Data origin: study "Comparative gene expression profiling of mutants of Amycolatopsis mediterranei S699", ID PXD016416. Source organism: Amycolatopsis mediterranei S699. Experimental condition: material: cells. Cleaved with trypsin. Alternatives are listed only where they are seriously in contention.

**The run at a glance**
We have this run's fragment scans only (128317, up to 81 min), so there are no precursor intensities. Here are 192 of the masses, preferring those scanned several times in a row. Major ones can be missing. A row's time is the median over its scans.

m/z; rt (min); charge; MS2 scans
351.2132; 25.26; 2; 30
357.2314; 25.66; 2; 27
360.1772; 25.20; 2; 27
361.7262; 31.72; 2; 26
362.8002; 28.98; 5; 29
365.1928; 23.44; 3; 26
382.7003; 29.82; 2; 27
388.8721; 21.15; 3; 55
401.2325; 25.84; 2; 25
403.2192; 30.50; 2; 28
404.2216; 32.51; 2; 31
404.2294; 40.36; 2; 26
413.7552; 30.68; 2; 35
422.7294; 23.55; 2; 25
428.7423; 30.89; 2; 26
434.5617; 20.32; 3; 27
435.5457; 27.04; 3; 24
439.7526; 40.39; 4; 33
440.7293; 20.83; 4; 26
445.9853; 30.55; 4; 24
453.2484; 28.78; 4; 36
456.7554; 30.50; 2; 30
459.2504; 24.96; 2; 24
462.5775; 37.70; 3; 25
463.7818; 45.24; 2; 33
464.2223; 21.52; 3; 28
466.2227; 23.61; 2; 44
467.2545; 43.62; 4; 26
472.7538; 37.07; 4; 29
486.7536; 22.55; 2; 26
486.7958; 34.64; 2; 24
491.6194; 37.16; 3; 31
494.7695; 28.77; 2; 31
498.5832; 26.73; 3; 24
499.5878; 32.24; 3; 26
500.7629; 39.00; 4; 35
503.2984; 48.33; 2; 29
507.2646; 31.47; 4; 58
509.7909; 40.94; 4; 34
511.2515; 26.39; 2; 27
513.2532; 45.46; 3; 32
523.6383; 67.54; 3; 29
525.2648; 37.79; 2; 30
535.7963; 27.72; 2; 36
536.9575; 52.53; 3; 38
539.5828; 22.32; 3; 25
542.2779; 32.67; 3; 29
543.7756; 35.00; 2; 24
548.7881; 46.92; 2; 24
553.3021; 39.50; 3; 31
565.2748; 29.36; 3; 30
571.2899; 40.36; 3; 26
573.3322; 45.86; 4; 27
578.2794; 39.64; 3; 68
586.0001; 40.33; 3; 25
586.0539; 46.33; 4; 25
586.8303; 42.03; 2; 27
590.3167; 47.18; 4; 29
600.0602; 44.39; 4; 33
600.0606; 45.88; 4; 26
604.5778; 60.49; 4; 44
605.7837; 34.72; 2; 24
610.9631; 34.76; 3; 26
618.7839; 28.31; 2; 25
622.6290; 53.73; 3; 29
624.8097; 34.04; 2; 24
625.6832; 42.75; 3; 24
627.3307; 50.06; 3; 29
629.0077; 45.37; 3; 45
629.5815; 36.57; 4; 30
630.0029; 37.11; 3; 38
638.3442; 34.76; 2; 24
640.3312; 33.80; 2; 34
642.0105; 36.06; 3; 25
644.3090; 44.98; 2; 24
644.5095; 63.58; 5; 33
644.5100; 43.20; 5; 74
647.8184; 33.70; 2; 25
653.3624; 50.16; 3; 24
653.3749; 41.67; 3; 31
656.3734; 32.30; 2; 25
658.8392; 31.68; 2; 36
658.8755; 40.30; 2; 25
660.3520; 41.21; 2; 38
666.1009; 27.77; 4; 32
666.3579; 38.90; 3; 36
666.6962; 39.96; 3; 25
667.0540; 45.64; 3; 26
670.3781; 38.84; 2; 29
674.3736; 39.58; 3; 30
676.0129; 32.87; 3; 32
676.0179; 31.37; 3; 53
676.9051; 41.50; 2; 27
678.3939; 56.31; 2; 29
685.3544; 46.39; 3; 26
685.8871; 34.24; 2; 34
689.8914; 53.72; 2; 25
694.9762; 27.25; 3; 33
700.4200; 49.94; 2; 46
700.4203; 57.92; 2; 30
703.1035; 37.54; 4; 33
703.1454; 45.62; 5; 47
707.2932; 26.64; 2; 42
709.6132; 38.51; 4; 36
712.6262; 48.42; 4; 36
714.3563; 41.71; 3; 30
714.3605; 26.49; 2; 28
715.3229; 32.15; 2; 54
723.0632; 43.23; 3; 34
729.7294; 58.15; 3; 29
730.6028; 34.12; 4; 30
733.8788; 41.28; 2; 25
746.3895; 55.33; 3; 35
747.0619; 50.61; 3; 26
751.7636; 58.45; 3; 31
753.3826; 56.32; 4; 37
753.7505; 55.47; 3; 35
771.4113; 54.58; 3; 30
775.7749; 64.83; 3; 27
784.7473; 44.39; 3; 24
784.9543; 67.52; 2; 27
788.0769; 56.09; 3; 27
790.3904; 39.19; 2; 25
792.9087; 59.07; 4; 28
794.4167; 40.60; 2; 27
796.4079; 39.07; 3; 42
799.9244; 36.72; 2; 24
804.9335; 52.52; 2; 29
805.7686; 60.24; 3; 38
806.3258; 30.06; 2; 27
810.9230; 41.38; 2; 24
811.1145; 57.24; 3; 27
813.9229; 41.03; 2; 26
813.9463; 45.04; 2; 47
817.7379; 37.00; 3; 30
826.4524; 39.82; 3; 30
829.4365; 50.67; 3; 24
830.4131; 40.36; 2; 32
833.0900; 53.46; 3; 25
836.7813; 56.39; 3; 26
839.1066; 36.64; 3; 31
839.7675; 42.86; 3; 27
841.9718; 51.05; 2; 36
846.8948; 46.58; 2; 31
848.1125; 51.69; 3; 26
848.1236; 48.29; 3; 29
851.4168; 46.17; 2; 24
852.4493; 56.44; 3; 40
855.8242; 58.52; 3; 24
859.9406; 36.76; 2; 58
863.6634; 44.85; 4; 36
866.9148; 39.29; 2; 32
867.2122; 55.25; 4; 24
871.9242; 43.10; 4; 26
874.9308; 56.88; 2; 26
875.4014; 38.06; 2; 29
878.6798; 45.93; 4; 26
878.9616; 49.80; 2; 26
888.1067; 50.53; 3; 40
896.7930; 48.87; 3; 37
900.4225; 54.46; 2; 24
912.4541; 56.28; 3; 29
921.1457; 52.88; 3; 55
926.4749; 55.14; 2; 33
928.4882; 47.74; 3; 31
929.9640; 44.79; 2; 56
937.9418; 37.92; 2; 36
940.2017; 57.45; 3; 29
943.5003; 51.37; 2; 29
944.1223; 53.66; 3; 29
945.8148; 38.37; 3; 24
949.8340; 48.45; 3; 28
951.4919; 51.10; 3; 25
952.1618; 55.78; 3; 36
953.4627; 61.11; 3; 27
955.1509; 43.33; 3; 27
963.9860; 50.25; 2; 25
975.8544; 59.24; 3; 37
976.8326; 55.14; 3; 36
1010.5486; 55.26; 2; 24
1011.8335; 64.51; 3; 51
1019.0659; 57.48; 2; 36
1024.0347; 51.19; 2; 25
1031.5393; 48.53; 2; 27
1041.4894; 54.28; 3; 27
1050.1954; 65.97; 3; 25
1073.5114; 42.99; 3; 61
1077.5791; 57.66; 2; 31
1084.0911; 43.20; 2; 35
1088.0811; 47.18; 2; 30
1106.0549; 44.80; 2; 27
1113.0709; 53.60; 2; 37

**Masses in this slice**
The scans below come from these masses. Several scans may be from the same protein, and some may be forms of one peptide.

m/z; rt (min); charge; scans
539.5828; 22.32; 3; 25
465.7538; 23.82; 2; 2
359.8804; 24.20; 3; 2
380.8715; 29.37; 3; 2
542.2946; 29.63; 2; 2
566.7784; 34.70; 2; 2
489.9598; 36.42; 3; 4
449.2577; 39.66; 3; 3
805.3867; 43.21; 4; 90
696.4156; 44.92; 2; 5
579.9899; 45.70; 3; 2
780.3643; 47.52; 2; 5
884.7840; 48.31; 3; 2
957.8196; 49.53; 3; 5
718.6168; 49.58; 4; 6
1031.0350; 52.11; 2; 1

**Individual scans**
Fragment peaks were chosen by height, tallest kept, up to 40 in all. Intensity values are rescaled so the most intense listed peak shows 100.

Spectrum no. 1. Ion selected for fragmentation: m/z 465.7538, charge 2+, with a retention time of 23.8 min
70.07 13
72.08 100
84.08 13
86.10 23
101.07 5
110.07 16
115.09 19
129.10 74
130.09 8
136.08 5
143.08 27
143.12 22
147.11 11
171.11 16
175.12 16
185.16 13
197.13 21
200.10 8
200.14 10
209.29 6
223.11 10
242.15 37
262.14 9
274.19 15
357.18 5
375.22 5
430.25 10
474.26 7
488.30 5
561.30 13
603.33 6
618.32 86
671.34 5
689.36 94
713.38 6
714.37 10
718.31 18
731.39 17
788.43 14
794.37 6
Peak annotations: immonium V = 72.08; a2 = 115.09; b2 = 143.08; int. AV-CO = 143.12; int. AV = 171.11; y1 = 175.12; b3 = 242.15; y2 = 274.19; y4 = 474.26; y5 = 561.30; y6 = 618.32; y7-H2O = 671.34; y7 = 689.36; y8 = 788.43
Peptide candidates:
* AAVAGSAEVR, probability 99%
Source protein: Phosphoglucosamine mutase (glmM, A0A9R0NRE6)

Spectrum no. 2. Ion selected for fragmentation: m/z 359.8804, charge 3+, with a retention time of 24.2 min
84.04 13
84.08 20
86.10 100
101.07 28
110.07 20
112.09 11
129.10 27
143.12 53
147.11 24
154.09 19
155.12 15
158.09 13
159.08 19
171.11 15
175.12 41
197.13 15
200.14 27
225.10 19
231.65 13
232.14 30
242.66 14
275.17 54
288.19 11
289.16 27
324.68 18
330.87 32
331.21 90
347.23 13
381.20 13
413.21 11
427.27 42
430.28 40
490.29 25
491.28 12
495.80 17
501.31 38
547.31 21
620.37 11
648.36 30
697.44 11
Peak annotations: immonium H = 110.07; immonium R-NH3 = 112.09; int. VA-CO = 143.12; y1-NH3 = 158.09; int. VA = 171.11; y1 = 175.12; int. PV = 197.13; b2 = 225.10; y2 = 232.14; b5 2+ = 289.16; b6 2+ = 324.68; y9 3+ = 330.87; y3 = 331.21; b3 = 381.20; y8 2+ = 427.27; y4 = 430.28; int. HRPV = 490.29; y9 2+ = 495.80; y5 = 501.31; a6 = 620.37; b6 = 648.36; y7 = 697.44
Peptide candidates:
* SHRPVAVVGR, probability 99%
Source protein: Phosphoglucosamine mutase (glmM, A0A9R0NRE6)

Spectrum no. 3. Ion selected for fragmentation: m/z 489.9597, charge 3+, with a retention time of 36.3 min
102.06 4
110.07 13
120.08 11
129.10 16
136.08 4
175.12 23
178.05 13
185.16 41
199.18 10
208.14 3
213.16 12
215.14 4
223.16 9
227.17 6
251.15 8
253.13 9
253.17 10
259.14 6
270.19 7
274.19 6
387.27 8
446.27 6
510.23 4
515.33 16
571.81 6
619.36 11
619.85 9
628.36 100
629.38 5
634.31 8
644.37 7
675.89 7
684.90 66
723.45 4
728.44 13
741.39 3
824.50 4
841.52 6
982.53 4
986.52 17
Peak annotations: immonium E = 102.06; y1 = 175.12; a2 = 185.16; int. LL-CO = 199.18; b2 = 213.16; int. LL = 227.17; int. LR = 270.19; y2 = 274.19; y3 = 387.27; y4 = 515.33; y10 2+ = 571.81; y11 2+ = 628.36; y5 = 644.37; y12-H2O 2+ = 675.89; y12 2+ = 684.90; b7 = 723.45; b8 = 824.50; y9 = 986.52
Peptide candidates:
* VLLRPSGTEQLVR, probability 99%
Source protein: Phosphoglucosamine mutase (glmM, A0A9R0NRE6)

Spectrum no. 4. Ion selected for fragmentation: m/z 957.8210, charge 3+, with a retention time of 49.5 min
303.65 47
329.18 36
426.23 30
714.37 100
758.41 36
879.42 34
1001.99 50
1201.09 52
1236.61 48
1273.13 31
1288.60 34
Peak annotations: b3 = 329.18; int. VTPQ = 426.23; y6 = 714.37; y18 2+ = 1001.99; y22 2+ = 1201.09; y23 2+ = 1236.61
Peptide candidates:
* SLQAAGLEVGTIQDVTPQPHN(+0.98)GC(+57.02)RPPK, probability 55%
* something unlisted, probability 45%
Source protein: Small ribosomal subunit protein uS11 (rpsK, A0A9R0NRB0), if the peptide is right

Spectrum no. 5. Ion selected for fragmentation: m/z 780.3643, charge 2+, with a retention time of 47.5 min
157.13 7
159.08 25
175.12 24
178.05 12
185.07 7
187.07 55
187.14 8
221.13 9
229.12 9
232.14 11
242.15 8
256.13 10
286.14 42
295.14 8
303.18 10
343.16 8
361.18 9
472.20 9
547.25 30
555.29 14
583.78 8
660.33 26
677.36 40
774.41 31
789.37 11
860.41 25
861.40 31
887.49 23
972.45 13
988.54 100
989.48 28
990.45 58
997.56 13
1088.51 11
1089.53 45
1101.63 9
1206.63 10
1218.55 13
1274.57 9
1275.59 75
Peak annotations: a2 = 159.08; y1 = 175.12; b2 = 187.07; y2 = 232.14; b3 = 286.14; b4 = 343.16; y3 = 361.18; b5 = 472.20; y5 = 547.25; y6 = 660.33; y7 = 789.37; y8 = 860.41; y10 = 1088.51; y12 = 1274.57
Peptide candidates:
* DAVGEVEAELGEEGR, probability 99%
Source protein: Phosphoglucosamine mutase (glmM, A0A9R0NRE6)

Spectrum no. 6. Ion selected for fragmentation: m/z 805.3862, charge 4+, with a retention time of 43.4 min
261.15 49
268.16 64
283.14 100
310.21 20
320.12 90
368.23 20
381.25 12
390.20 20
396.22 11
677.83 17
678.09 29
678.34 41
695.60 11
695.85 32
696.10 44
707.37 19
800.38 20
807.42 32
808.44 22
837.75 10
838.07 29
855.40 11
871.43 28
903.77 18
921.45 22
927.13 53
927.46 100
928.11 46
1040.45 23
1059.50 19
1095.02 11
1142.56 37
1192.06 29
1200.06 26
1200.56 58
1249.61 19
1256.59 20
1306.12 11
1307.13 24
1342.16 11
Peak annotations: no assignments
Peptide candidates: unknown

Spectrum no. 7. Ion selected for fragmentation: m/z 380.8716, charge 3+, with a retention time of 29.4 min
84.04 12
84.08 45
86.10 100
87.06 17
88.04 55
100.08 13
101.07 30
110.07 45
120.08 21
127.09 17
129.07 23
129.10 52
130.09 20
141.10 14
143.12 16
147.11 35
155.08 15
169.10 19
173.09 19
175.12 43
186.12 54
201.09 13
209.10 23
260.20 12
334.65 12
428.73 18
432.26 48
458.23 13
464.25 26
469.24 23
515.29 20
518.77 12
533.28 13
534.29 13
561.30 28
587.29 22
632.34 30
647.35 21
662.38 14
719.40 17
Peak annotations: immonium K-NH3 = 84.08; immonium L/I = 86.10; a1 = 87.06; immonium H = 110.07; y1-H2O = 129.10; y1-NH3 = 130.09; y1 = 147.11; a2 = 186.12; y2 = 260.20; y7 2+ = 428.73; y8 2+ = 464.25; y6 = 719.40
Peptide candidates:
* NVAHGH(+57.02)AHIK, probability 35%
* NVAHGHAH(+57.02)IK, probability 35%
* something unlisted, probability 30%
Same sequence; the site is what is uncertain.
Source protein: Small ribosomal subunit protein uS11 (rpsK, A0A9R0NRB0), if the peptide is right

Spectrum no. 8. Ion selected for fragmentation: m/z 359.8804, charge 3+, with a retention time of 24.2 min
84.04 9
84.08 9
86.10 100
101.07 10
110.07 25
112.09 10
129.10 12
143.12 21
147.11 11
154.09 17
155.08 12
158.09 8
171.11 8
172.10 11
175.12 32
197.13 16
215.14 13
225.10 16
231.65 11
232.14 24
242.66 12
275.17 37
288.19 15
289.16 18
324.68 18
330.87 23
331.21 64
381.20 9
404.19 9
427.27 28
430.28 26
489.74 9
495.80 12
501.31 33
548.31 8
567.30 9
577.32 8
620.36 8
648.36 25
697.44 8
The same precursor as scan 2 and at about the same time. Shared peaks include that scan's y2, y3, y4, y5, y7, y8 2+, y9 2+ and y9 3+.
Peak annotations: immonium H = 110.07; immonium R-NH3 = 112.09; int. VA-CO = 143.12; y1-NH3 = 158.09; int. VA = 171.11; y1 = 175.12; int. PV = 197.13; b2 = 225.10; y2 = 232.14; b5 2+ = 289.16; b6 2+ = 324.68; y9 3+ = 330.87; y3 = 331.21; b3 = 381.20; y8 2+ = 427.27; y4 = 430.28; y9 2+ = 495.80; y5 = 501.31; b5 = 577.32; a6 = 620.36; b6 = 648.36; y7 = 697.44
Peptide candidates:
* SHRPVAVVGR, probability 99%
Source protein: Phosphoglucosamine mutase (glmM, A0A9R0NRE6)

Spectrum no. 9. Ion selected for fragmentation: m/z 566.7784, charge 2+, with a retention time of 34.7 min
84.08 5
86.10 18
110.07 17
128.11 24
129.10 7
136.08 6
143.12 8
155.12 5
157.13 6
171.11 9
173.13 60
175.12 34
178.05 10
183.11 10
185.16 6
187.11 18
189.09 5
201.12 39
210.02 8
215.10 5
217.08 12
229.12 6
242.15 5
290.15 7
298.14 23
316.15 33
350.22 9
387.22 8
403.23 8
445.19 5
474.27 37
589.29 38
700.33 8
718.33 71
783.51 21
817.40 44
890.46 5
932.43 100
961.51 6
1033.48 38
Peak annotations: immonium L/I = 86.10; a2 = 173.13; y1 = 175.12; b2-H2O = 183.11; int. DV-CO = 187.11; int. TD-CO = 189.09; b2 = 201.12; int. DV = 215.10; int. TD = 217.08; int. VE = 229.12; y2 = 290.15; b3-H2O = 298.14; b3 = 316.15; y3 = 403.23; int. TDVE = 445.19; y4 = 474.27; y5 = 589.29; y6-H2O = 700.33; y6 = 718.33; y7 = 817.40; y8 = 932.43; y9 = 1033.48
Peptide candidates:
* VTDVEDALDR, probability 99%
Source protein: Phosphoglucosamine mutase (glmM, A0A9R0NRE6)

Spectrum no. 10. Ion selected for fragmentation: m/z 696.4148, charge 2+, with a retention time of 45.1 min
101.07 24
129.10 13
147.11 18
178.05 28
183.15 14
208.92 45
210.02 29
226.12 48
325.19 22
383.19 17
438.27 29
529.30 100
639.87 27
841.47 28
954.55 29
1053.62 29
Peak annotations: immonium Q = 101.07; y1-H2O = 129.10; y1 = 147.11; a2 = 183.15; int. PQ = 226.12; int. PQV = 325.19; int. PVAD = 383.19; b4 = 438.27; y5 = 529.30; y12 2+ = 639.87; y8 = 841.47; y9 = 954.55; y10 = 1053.62
Peptide candidates:
* LPQVLVNVPVADK, probability 99%
Source protein: Phosphoglucosamine mutase (glmM, A0A9R0NRE6)

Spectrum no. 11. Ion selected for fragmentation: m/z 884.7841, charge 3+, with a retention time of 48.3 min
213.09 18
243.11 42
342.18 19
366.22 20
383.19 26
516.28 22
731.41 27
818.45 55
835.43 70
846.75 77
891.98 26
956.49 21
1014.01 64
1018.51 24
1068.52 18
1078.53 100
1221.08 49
Peak annotations: int. PD = 213.09; b4 = 383.19; y18 2+ = 835.43; y26 3+ = 846.75; y19 2+ = 891.98; y20 2+ = 956.49; y21 2+ = 1014.01; b21 2+ = 1068.52; y22 2+ = 1078.53; y25 2+ = 1221.08
Peptide candidates:
* LPDGIEDEIEAGVSADAVRPTGAGVGR as its M+1 isotope, probability 90%
Source protein: Phosphoglucosamine mutase (glmM, A0A9R0NRE6)

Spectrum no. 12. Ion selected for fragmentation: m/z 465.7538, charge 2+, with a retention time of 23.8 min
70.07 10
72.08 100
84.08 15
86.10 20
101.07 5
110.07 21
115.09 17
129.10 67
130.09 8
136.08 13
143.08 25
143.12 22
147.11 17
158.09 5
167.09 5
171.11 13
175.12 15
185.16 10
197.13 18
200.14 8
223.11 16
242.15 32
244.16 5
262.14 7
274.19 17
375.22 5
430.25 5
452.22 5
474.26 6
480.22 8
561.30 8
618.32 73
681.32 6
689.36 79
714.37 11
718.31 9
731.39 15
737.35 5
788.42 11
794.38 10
The same precursor as scan 1 and at about the same time. The peaks in common include scan 1's b3, y1, y2, y4, y5, y6, y7 and y8.
Peak annotations: immonium V = 72.08; a2 = 115.09; b2 = 143.08; int. AV-CO = 143.12; y1-NH3 = 158.09; int. AV = 171.11; y1 = 175.12; b3 = 242.15; y2 = 274.19; y4 = 474.26; y5 = 561.30; y6 = 618.32; y7 = 689.36; y8 = 788.42
Peptide candidates:
* AAVAGSAEVR, probability 99%
Source protein: Phosphoglucosamine mutase (glmM, A0A9R0NRE6)

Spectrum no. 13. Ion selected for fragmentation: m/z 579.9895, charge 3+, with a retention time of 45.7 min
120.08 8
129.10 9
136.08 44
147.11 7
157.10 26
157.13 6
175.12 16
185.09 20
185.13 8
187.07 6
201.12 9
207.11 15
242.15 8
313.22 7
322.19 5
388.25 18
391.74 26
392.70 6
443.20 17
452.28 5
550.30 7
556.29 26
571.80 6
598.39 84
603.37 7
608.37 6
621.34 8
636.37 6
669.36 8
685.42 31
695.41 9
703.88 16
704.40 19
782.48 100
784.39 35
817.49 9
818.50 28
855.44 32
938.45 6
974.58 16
Peak annotations: y1-H2O = 129.10; immonium Y = 136.08; y1 = 147.11; int. PS-CO = 157.10; int. LA-CO = 157.13; int. PS = 185.09; int. LA = 185.13; int. DA = 187.07; a2 = 207.11; int. LAG = 242.15; int. AHL = 322.19; y4 = 388.25; y8 2+ = 391.74; b7 2+ = 392.70; b4 = 443.20; int. PLAGL = 452.28; b5 = 556.29; y6 = 598.39; b6 = 669.36; y7 = 685.42; y8 = 782.48; b7 = 784.39; b8 = 855.44
Peptide candidates:
* YAAHLLDATPSPLAGLK, probability 99%
Source protein: Phosphoglucosamine mutase (glmM, A0A9R0NRE6)

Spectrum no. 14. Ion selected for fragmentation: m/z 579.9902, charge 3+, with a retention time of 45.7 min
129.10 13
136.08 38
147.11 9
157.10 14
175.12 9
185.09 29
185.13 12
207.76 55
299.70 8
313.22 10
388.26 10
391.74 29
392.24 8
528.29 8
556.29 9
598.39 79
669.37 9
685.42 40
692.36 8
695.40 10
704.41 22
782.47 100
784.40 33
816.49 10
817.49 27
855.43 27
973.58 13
The same precursor as scan 13 and at about the same time. The peaks in common include that scan's b7, b8, y1, y4, y6, y7, y8 and y8 2+.
Peak annotations: y1-H2O = 129.10; immonium Y = 136.08; y1 = 147.11; int. PS-CO = 157.10; int. PS = 185.09; int. LA = 185.13; y6 2+ = 299.70; y4 = 388.26; y8 2+ = 391.74; a5 = 528.29; b5 = 556.29; y6 = 598.39; b6 = 669.37; y7 = 685.42; y8 = 782.47; b7 = 784.40; b8 = 855.43
Peptide candidates:
* YAAHLLDATPSPLAGLK, probability 99%
Source protein: Phosphoglucosamine mutase (glmM, A0A9R0NRE6)

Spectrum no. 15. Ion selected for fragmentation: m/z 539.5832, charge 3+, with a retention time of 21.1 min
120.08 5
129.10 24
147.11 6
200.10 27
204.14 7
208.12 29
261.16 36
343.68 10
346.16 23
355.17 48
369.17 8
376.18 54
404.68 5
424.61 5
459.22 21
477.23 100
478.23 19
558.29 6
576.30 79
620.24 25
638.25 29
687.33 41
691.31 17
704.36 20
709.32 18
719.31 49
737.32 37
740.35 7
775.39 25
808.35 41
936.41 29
Peak annotations: no assignments
Peptide candidates: unknown

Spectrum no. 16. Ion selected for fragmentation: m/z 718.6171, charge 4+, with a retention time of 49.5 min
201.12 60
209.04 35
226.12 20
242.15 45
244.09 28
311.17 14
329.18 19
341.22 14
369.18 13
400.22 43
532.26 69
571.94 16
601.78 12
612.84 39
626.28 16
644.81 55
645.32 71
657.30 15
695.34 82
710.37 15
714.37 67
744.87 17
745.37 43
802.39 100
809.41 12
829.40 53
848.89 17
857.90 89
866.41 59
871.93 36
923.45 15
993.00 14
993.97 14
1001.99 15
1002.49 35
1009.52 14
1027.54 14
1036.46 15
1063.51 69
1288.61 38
Peak annotations: b2 = 201.12; int. PQ = 226.12; int. LQ = 242.15; int. QD = 244.09; b3-H2O = 311.17; b3 = 329.18; y3 = 341.22; b4 = 400.22; y9 2+ = 532.26; y11 2+ = 644.81; y11 2+ 13C = 645.32; y12 2+ = 695.34; y6 = 714.37; y13 2+ = 744.87; y14 2+ = 802.39; y7 = 829.40; y15-NH3 2+ = 857.90; y15 2+ = 866.41; y18-H2O 2+ = 993.00; y18 2+ = 1001.99; y18 2+ 13C = 1002.49; b11-H2O = 1009.52; b11 = 1027.54; y9 = 1063.51; y11 = 1288.61
Peptide candidates:
* SLQAAGLEVGTIQDVTPQPHN(+0.98)GC(+57.02)RPPK, probability 98%
Source protein: Small ribosomal subunit protein uS11 (rpsK, A0A9R0NRB0)

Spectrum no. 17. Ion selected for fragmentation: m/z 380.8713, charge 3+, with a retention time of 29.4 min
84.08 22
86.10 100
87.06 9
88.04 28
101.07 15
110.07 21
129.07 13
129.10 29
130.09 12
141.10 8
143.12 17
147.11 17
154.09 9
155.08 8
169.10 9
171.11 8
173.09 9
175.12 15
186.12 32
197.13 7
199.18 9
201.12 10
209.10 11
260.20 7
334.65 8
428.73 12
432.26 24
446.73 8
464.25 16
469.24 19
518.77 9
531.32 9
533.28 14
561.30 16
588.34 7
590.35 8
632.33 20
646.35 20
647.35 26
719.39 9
Peak annotations: immonium K-NH3 = 84.08; immonium L/I = 86.10; a1 = 87.06; immonium H = 110.07; y1-H2O = 129.10; y1-NH3 = 130.09; y1 = 147.11; a2 = 186.12; y2 = 260.20; y7 2+ = 428.73; y8 2+ = 464.25; y6 = 719.39
Peptide candidates:
* NVAHGH(+57.02)AHIK, probability 35%
* NVAHGHAH(+57.02)IK, probability 35%
* something unlisted, probability 30%
Same sequence; the site is what is uncertain.
Source protein: Small ribosomal subunit protein uS11 (rpsK, A0A9R0NRB0), if the peptide is right

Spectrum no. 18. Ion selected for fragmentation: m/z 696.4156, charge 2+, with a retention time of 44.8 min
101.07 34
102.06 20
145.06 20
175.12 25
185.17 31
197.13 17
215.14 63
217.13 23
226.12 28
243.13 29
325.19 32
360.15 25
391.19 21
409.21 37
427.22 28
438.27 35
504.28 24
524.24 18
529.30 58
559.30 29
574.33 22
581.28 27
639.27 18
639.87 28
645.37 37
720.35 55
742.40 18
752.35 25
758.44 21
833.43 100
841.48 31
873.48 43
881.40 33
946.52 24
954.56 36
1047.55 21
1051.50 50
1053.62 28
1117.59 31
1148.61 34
Same precursor as scan 10 and at about the same time. Recurring here: scan 10's b4, y5, y8, y9, y10 and y12 2+.
Peak annotations: immonium Q = 101.07; b4 = 438.27; y5 = 529.30; y12 2+ = 639.87; y7 = 742.40; y8 = 841.48; y9 = 954.56; y10 = 1053.62
Peptide candidates:
* LPQVLVNVPVADK, probability 99%
Source protein: Phosphoglucosamine mutase (glmM, A0A9R0NRE6)
Probable co-eluting peptide: EITTIITDTVER, charge 2, m/z 695.88; its peaks: y1 = 175.12; b2 = 243.13; y4 = 504.28; y6 = 720.35; y7 = 833.43; y8 = 946.52; y9 = 1047.55; y10 = 1148.61

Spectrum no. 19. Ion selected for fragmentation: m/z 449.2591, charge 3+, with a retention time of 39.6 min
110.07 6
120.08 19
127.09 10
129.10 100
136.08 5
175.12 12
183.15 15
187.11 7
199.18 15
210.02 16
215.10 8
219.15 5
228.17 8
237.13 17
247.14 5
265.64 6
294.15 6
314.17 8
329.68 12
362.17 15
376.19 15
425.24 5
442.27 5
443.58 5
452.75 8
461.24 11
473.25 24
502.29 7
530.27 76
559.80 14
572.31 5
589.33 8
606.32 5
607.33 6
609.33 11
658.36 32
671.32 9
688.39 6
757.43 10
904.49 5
Peak annotations: immonium F = 120.08; y1 = 175.12; int. VD-CO = 187.11; int. VD = 215.10; int. VF-CO = 219.15; b2 = 228.17; y5 2+ = 237.13; int. VF = 247.14; y6 2+ = 265.64; int. VDV = 314.17; y7 2+ = 329.68; int. DVF = 362.17; y4 = 376.19; b4-NH3 = 425.24; b4 = 442.27; p-NH3 3+ = 443.58; y9 2+ = 452.75; int. VDVF = 461.24; y5 = 473.25; y10 2+ = 502.29; y6 = 530.27; y11 2+ = 559.80; b5-NH3 = 572.31; b5 = 589.33; y12 2+ = 609.33; y7 = 658.36; y8 = 757.43; y9 = 904.49
Peptide candidates:
* KVDVFVKGPGSGR, probability 99%
Source protein: Small ribosomal subunit protein uS11 (rpsK, A0A9R0NRB0)

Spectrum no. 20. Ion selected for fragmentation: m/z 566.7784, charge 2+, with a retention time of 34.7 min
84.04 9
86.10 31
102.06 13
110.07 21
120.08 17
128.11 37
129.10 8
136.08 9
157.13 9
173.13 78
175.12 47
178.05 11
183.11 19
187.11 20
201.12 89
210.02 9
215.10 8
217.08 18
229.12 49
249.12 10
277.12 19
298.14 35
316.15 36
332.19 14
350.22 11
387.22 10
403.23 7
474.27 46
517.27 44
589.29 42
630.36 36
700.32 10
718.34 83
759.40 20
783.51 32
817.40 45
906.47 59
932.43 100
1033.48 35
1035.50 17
Same precursor as scan 9 and at about the same time. Shared peaks include that scan's y1, y3, y4, y5, y6, y7, y8 and y9.
Peak annotations: immonium E-H2O = 84.04; immonium L/I = 86.10; immonium E = 102.06; a2 = 173.13; y1 = 175.12; b2-H2O = 183.11; int. DV-CO = 187.11; b2 = 201.12; int. DV = 215.10; int. TD = 217.08; int. VE = 229.12; b3-H2O = 298.14; b3 = 316.15; y3 = 403.23; y4 = 474.27; y5 = 589.29; y6-H2O = 700.32; y6 = 718.34; y7 = 817.40; y8 = 932.43; y9 = 1033.48
Peptide candidates:
* VTDVEDALDR, probability 99%
Source protein: Phosphoglucosamine mutase (glmM, A0A9R0NRE6)

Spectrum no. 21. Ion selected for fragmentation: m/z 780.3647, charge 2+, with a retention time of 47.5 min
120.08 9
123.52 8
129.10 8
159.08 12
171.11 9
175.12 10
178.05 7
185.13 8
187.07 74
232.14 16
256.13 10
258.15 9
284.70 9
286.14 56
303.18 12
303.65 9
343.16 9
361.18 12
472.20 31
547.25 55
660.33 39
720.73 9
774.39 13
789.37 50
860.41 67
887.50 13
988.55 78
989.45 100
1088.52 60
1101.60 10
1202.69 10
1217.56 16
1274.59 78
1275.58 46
The same precursor as scan 5 and at about the same time. Shared peaks include scan 5's y2, y3, y5, y6, y7, y8, y10 and y12.
Peak annotations: a2 = 159.08; int. AV = 171.11; y1 = 175.12; b2 = 187.07; y2 = 232.14; a3 = 258.15; b3 = 286.14; b4 = 343.16; y3 = 361.18; b5 = 472.20; y5 = 547.25; y6 = 660.33; y7 = 789.37; y8 = 860.41; y9 = 989.45; y10 = 1088.52; y11 = 1217.56; y12 = 1274.59
Peptide candidates:
* DAVGEVEAELGEEGR, probability 99%
Source protein: Phosphoglucosamine mutase (glmM, A0A9R0NRE6)

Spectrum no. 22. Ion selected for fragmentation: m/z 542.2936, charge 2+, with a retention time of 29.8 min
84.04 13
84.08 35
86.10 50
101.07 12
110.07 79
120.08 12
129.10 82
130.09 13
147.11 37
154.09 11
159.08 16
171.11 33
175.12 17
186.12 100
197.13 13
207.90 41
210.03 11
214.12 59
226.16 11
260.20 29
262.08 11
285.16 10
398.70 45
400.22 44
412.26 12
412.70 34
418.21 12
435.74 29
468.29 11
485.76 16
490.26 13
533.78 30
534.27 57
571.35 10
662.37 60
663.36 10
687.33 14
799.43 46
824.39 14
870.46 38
Peak annotations: immonium K-NH3 = 84.08; immonium L/I = 86.10; immonium H = 110.07; y1-H2O = 129.10; y1-NH3 = 130.09; y1 = 147.11; int. VA = 171.11; a2 = 186.12; b2 = 214.12; y2 = 260.20; b3 = 285.16; y7 2+ = 400.22; b8 2+ = 412.70; y8 2+ = 435.74; y4 = 468.29; p-NH3 2+ = 533.78; y6 = 662.37; b7 = 687.33; y7 = 799.43; b8 = 824.39; y8 = 870.46
Peptide candidates:
* NVAHGHAHIK, probability 99%
Source protein: Small ribosomal subunit protein uS11 (rpsK, A0A9R0NRB0)

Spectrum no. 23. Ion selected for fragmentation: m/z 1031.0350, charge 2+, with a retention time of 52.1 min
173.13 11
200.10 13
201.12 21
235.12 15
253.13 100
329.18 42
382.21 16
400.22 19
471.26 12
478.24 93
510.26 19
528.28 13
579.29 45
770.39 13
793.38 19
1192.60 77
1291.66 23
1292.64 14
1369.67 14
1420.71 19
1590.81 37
Relative to scan 16, this peptide measures about 810.38 Da lighter. The peaks in common include scan 16's b2, b3 and b4. Shifted by that mass: scan 16's y9 to 253.13 (y2 here).
Peak annotations: a2 = 173.13; int. QA = 200.10; b2 = 201.12; y2-H2O = 235.12; y2 = 253.13; b3 = 329.18; b4-H2O = 382.21; b4 = 400.22; b5 = 471.26; y4 = 478.24; b6-H2O = 510.26; b6 = 528.28; y5 = 579.29; b8 = 770.39; y7 = 793.38; y11 = 1192.60; y12 = 1291.66; y13 = 1420.71; y15 = 1590.81
Peptide candidates:
* SLQAAGLEVGTIQDVTPQPH, probability 99%
Source protein: Small ribosomal subunit protein uS11 (rpsK, A0A9R0NRB0)

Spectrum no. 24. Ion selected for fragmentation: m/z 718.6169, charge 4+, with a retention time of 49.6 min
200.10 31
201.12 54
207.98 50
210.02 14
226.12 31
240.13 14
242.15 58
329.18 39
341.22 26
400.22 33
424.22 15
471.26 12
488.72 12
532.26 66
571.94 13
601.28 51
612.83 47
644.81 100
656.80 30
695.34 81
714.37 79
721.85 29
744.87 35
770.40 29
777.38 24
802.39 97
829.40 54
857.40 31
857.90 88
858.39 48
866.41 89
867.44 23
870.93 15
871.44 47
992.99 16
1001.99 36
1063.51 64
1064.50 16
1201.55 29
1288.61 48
Same precursor as scan 16 and at about the same time. Shared peaks include scan 16's y9 2+, y11, y11 2+, y12 2+, y13 2+, y14 2+, y15 2+ and y18 2+.
Peak annotations: int. QA = 200.10; b2 = 201.12; int. PQ = 226.12; int. LQ = 242.15; b3 = 329.18; y3 = 341.22; b4 = 400.22; int. TPQP = 424.22; b5 = 471.26; y9 2+ = 532.26; y11 2+ = 644.81; y12 2+ = 695.34; y6 = 714.37; y13 2+ = 744.87; b8 = 770.40; y14 2+ = 802.39; y7 = 829.40; y15-H2O 2+ = 857.40; y15-NH3 2+ = 857.90; y15 2+ = 866.41; y18-H2O 2+ = 992.99; y18 2+ = 1001.99; y9 = 1063.51; y11 = 1288.61
Peptide candidates:
* SLQAAGLEVGTIQDVTPQPHN(+0.98)GC(+57.02)RPPK, probability 98%
Source protein: Small ribosomal subunit protein uS11 (rpsK, A0A9R0NRB0)

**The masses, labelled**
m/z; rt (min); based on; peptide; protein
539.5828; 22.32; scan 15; no label; -
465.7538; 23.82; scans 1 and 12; AAVAGSAEVR; glmM
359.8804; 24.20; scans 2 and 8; SHRPVAVVGR; glmM
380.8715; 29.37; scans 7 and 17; NVAHGH(+57.02)AHIK (only a guess); rpsK, if the peptide is right
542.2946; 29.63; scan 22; NVAHGHAHIK; rpsK
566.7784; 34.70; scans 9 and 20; VTDVEDALDR; glmM
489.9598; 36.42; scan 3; VLLRPSGTEQLVR; glmM
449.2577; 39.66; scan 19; KVDVFVKGPGSGR; rpsK
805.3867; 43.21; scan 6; no label; -
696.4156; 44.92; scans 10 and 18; LPQVLVNVPVADK; glmM
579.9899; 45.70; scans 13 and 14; YAAHLLDATPSPLAGLK; glmM
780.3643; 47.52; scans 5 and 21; DAVGEVEAELGEEGR; glmM
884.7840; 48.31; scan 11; LPDGIEDEIEAGVSADAVRPTGAGVGR as its M+1 isotope; glmM
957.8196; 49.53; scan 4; SLQAAGLEVGTIQDVTPQPHN(+0.98)GC(+57.02)RPPK (uncertain); rpsK, if the peptide is right
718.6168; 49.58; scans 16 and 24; SLQAAGLEVGTIQDVTPQPHN(+0.98)GC(+57.02)RPPK; rpsK
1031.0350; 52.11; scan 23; SLQAAGLEVGTIQDVTPQPH; rpsK

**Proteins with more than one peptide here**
- Scans 1, 2, 3, 5, 8, 9, 10, 11, 12, 13, 14, 18, 20 and 21: 8 peptides of Phosphoglucosamine mutase (glmM, A0A9R0NRE6). These scans cover residues 40-49, 121-174 and 368-418 of its 444 residues.
- Scans 16, 19, 22, 23 and 24: 4 peptides of Small ribosomal subunit protein uS11 (rpsK, A0A9R0NRB0). These scans cover residues 21-30, 87-99 and 105-131 of its 135 residues. Scans 4, 7 and 17 may belong here too.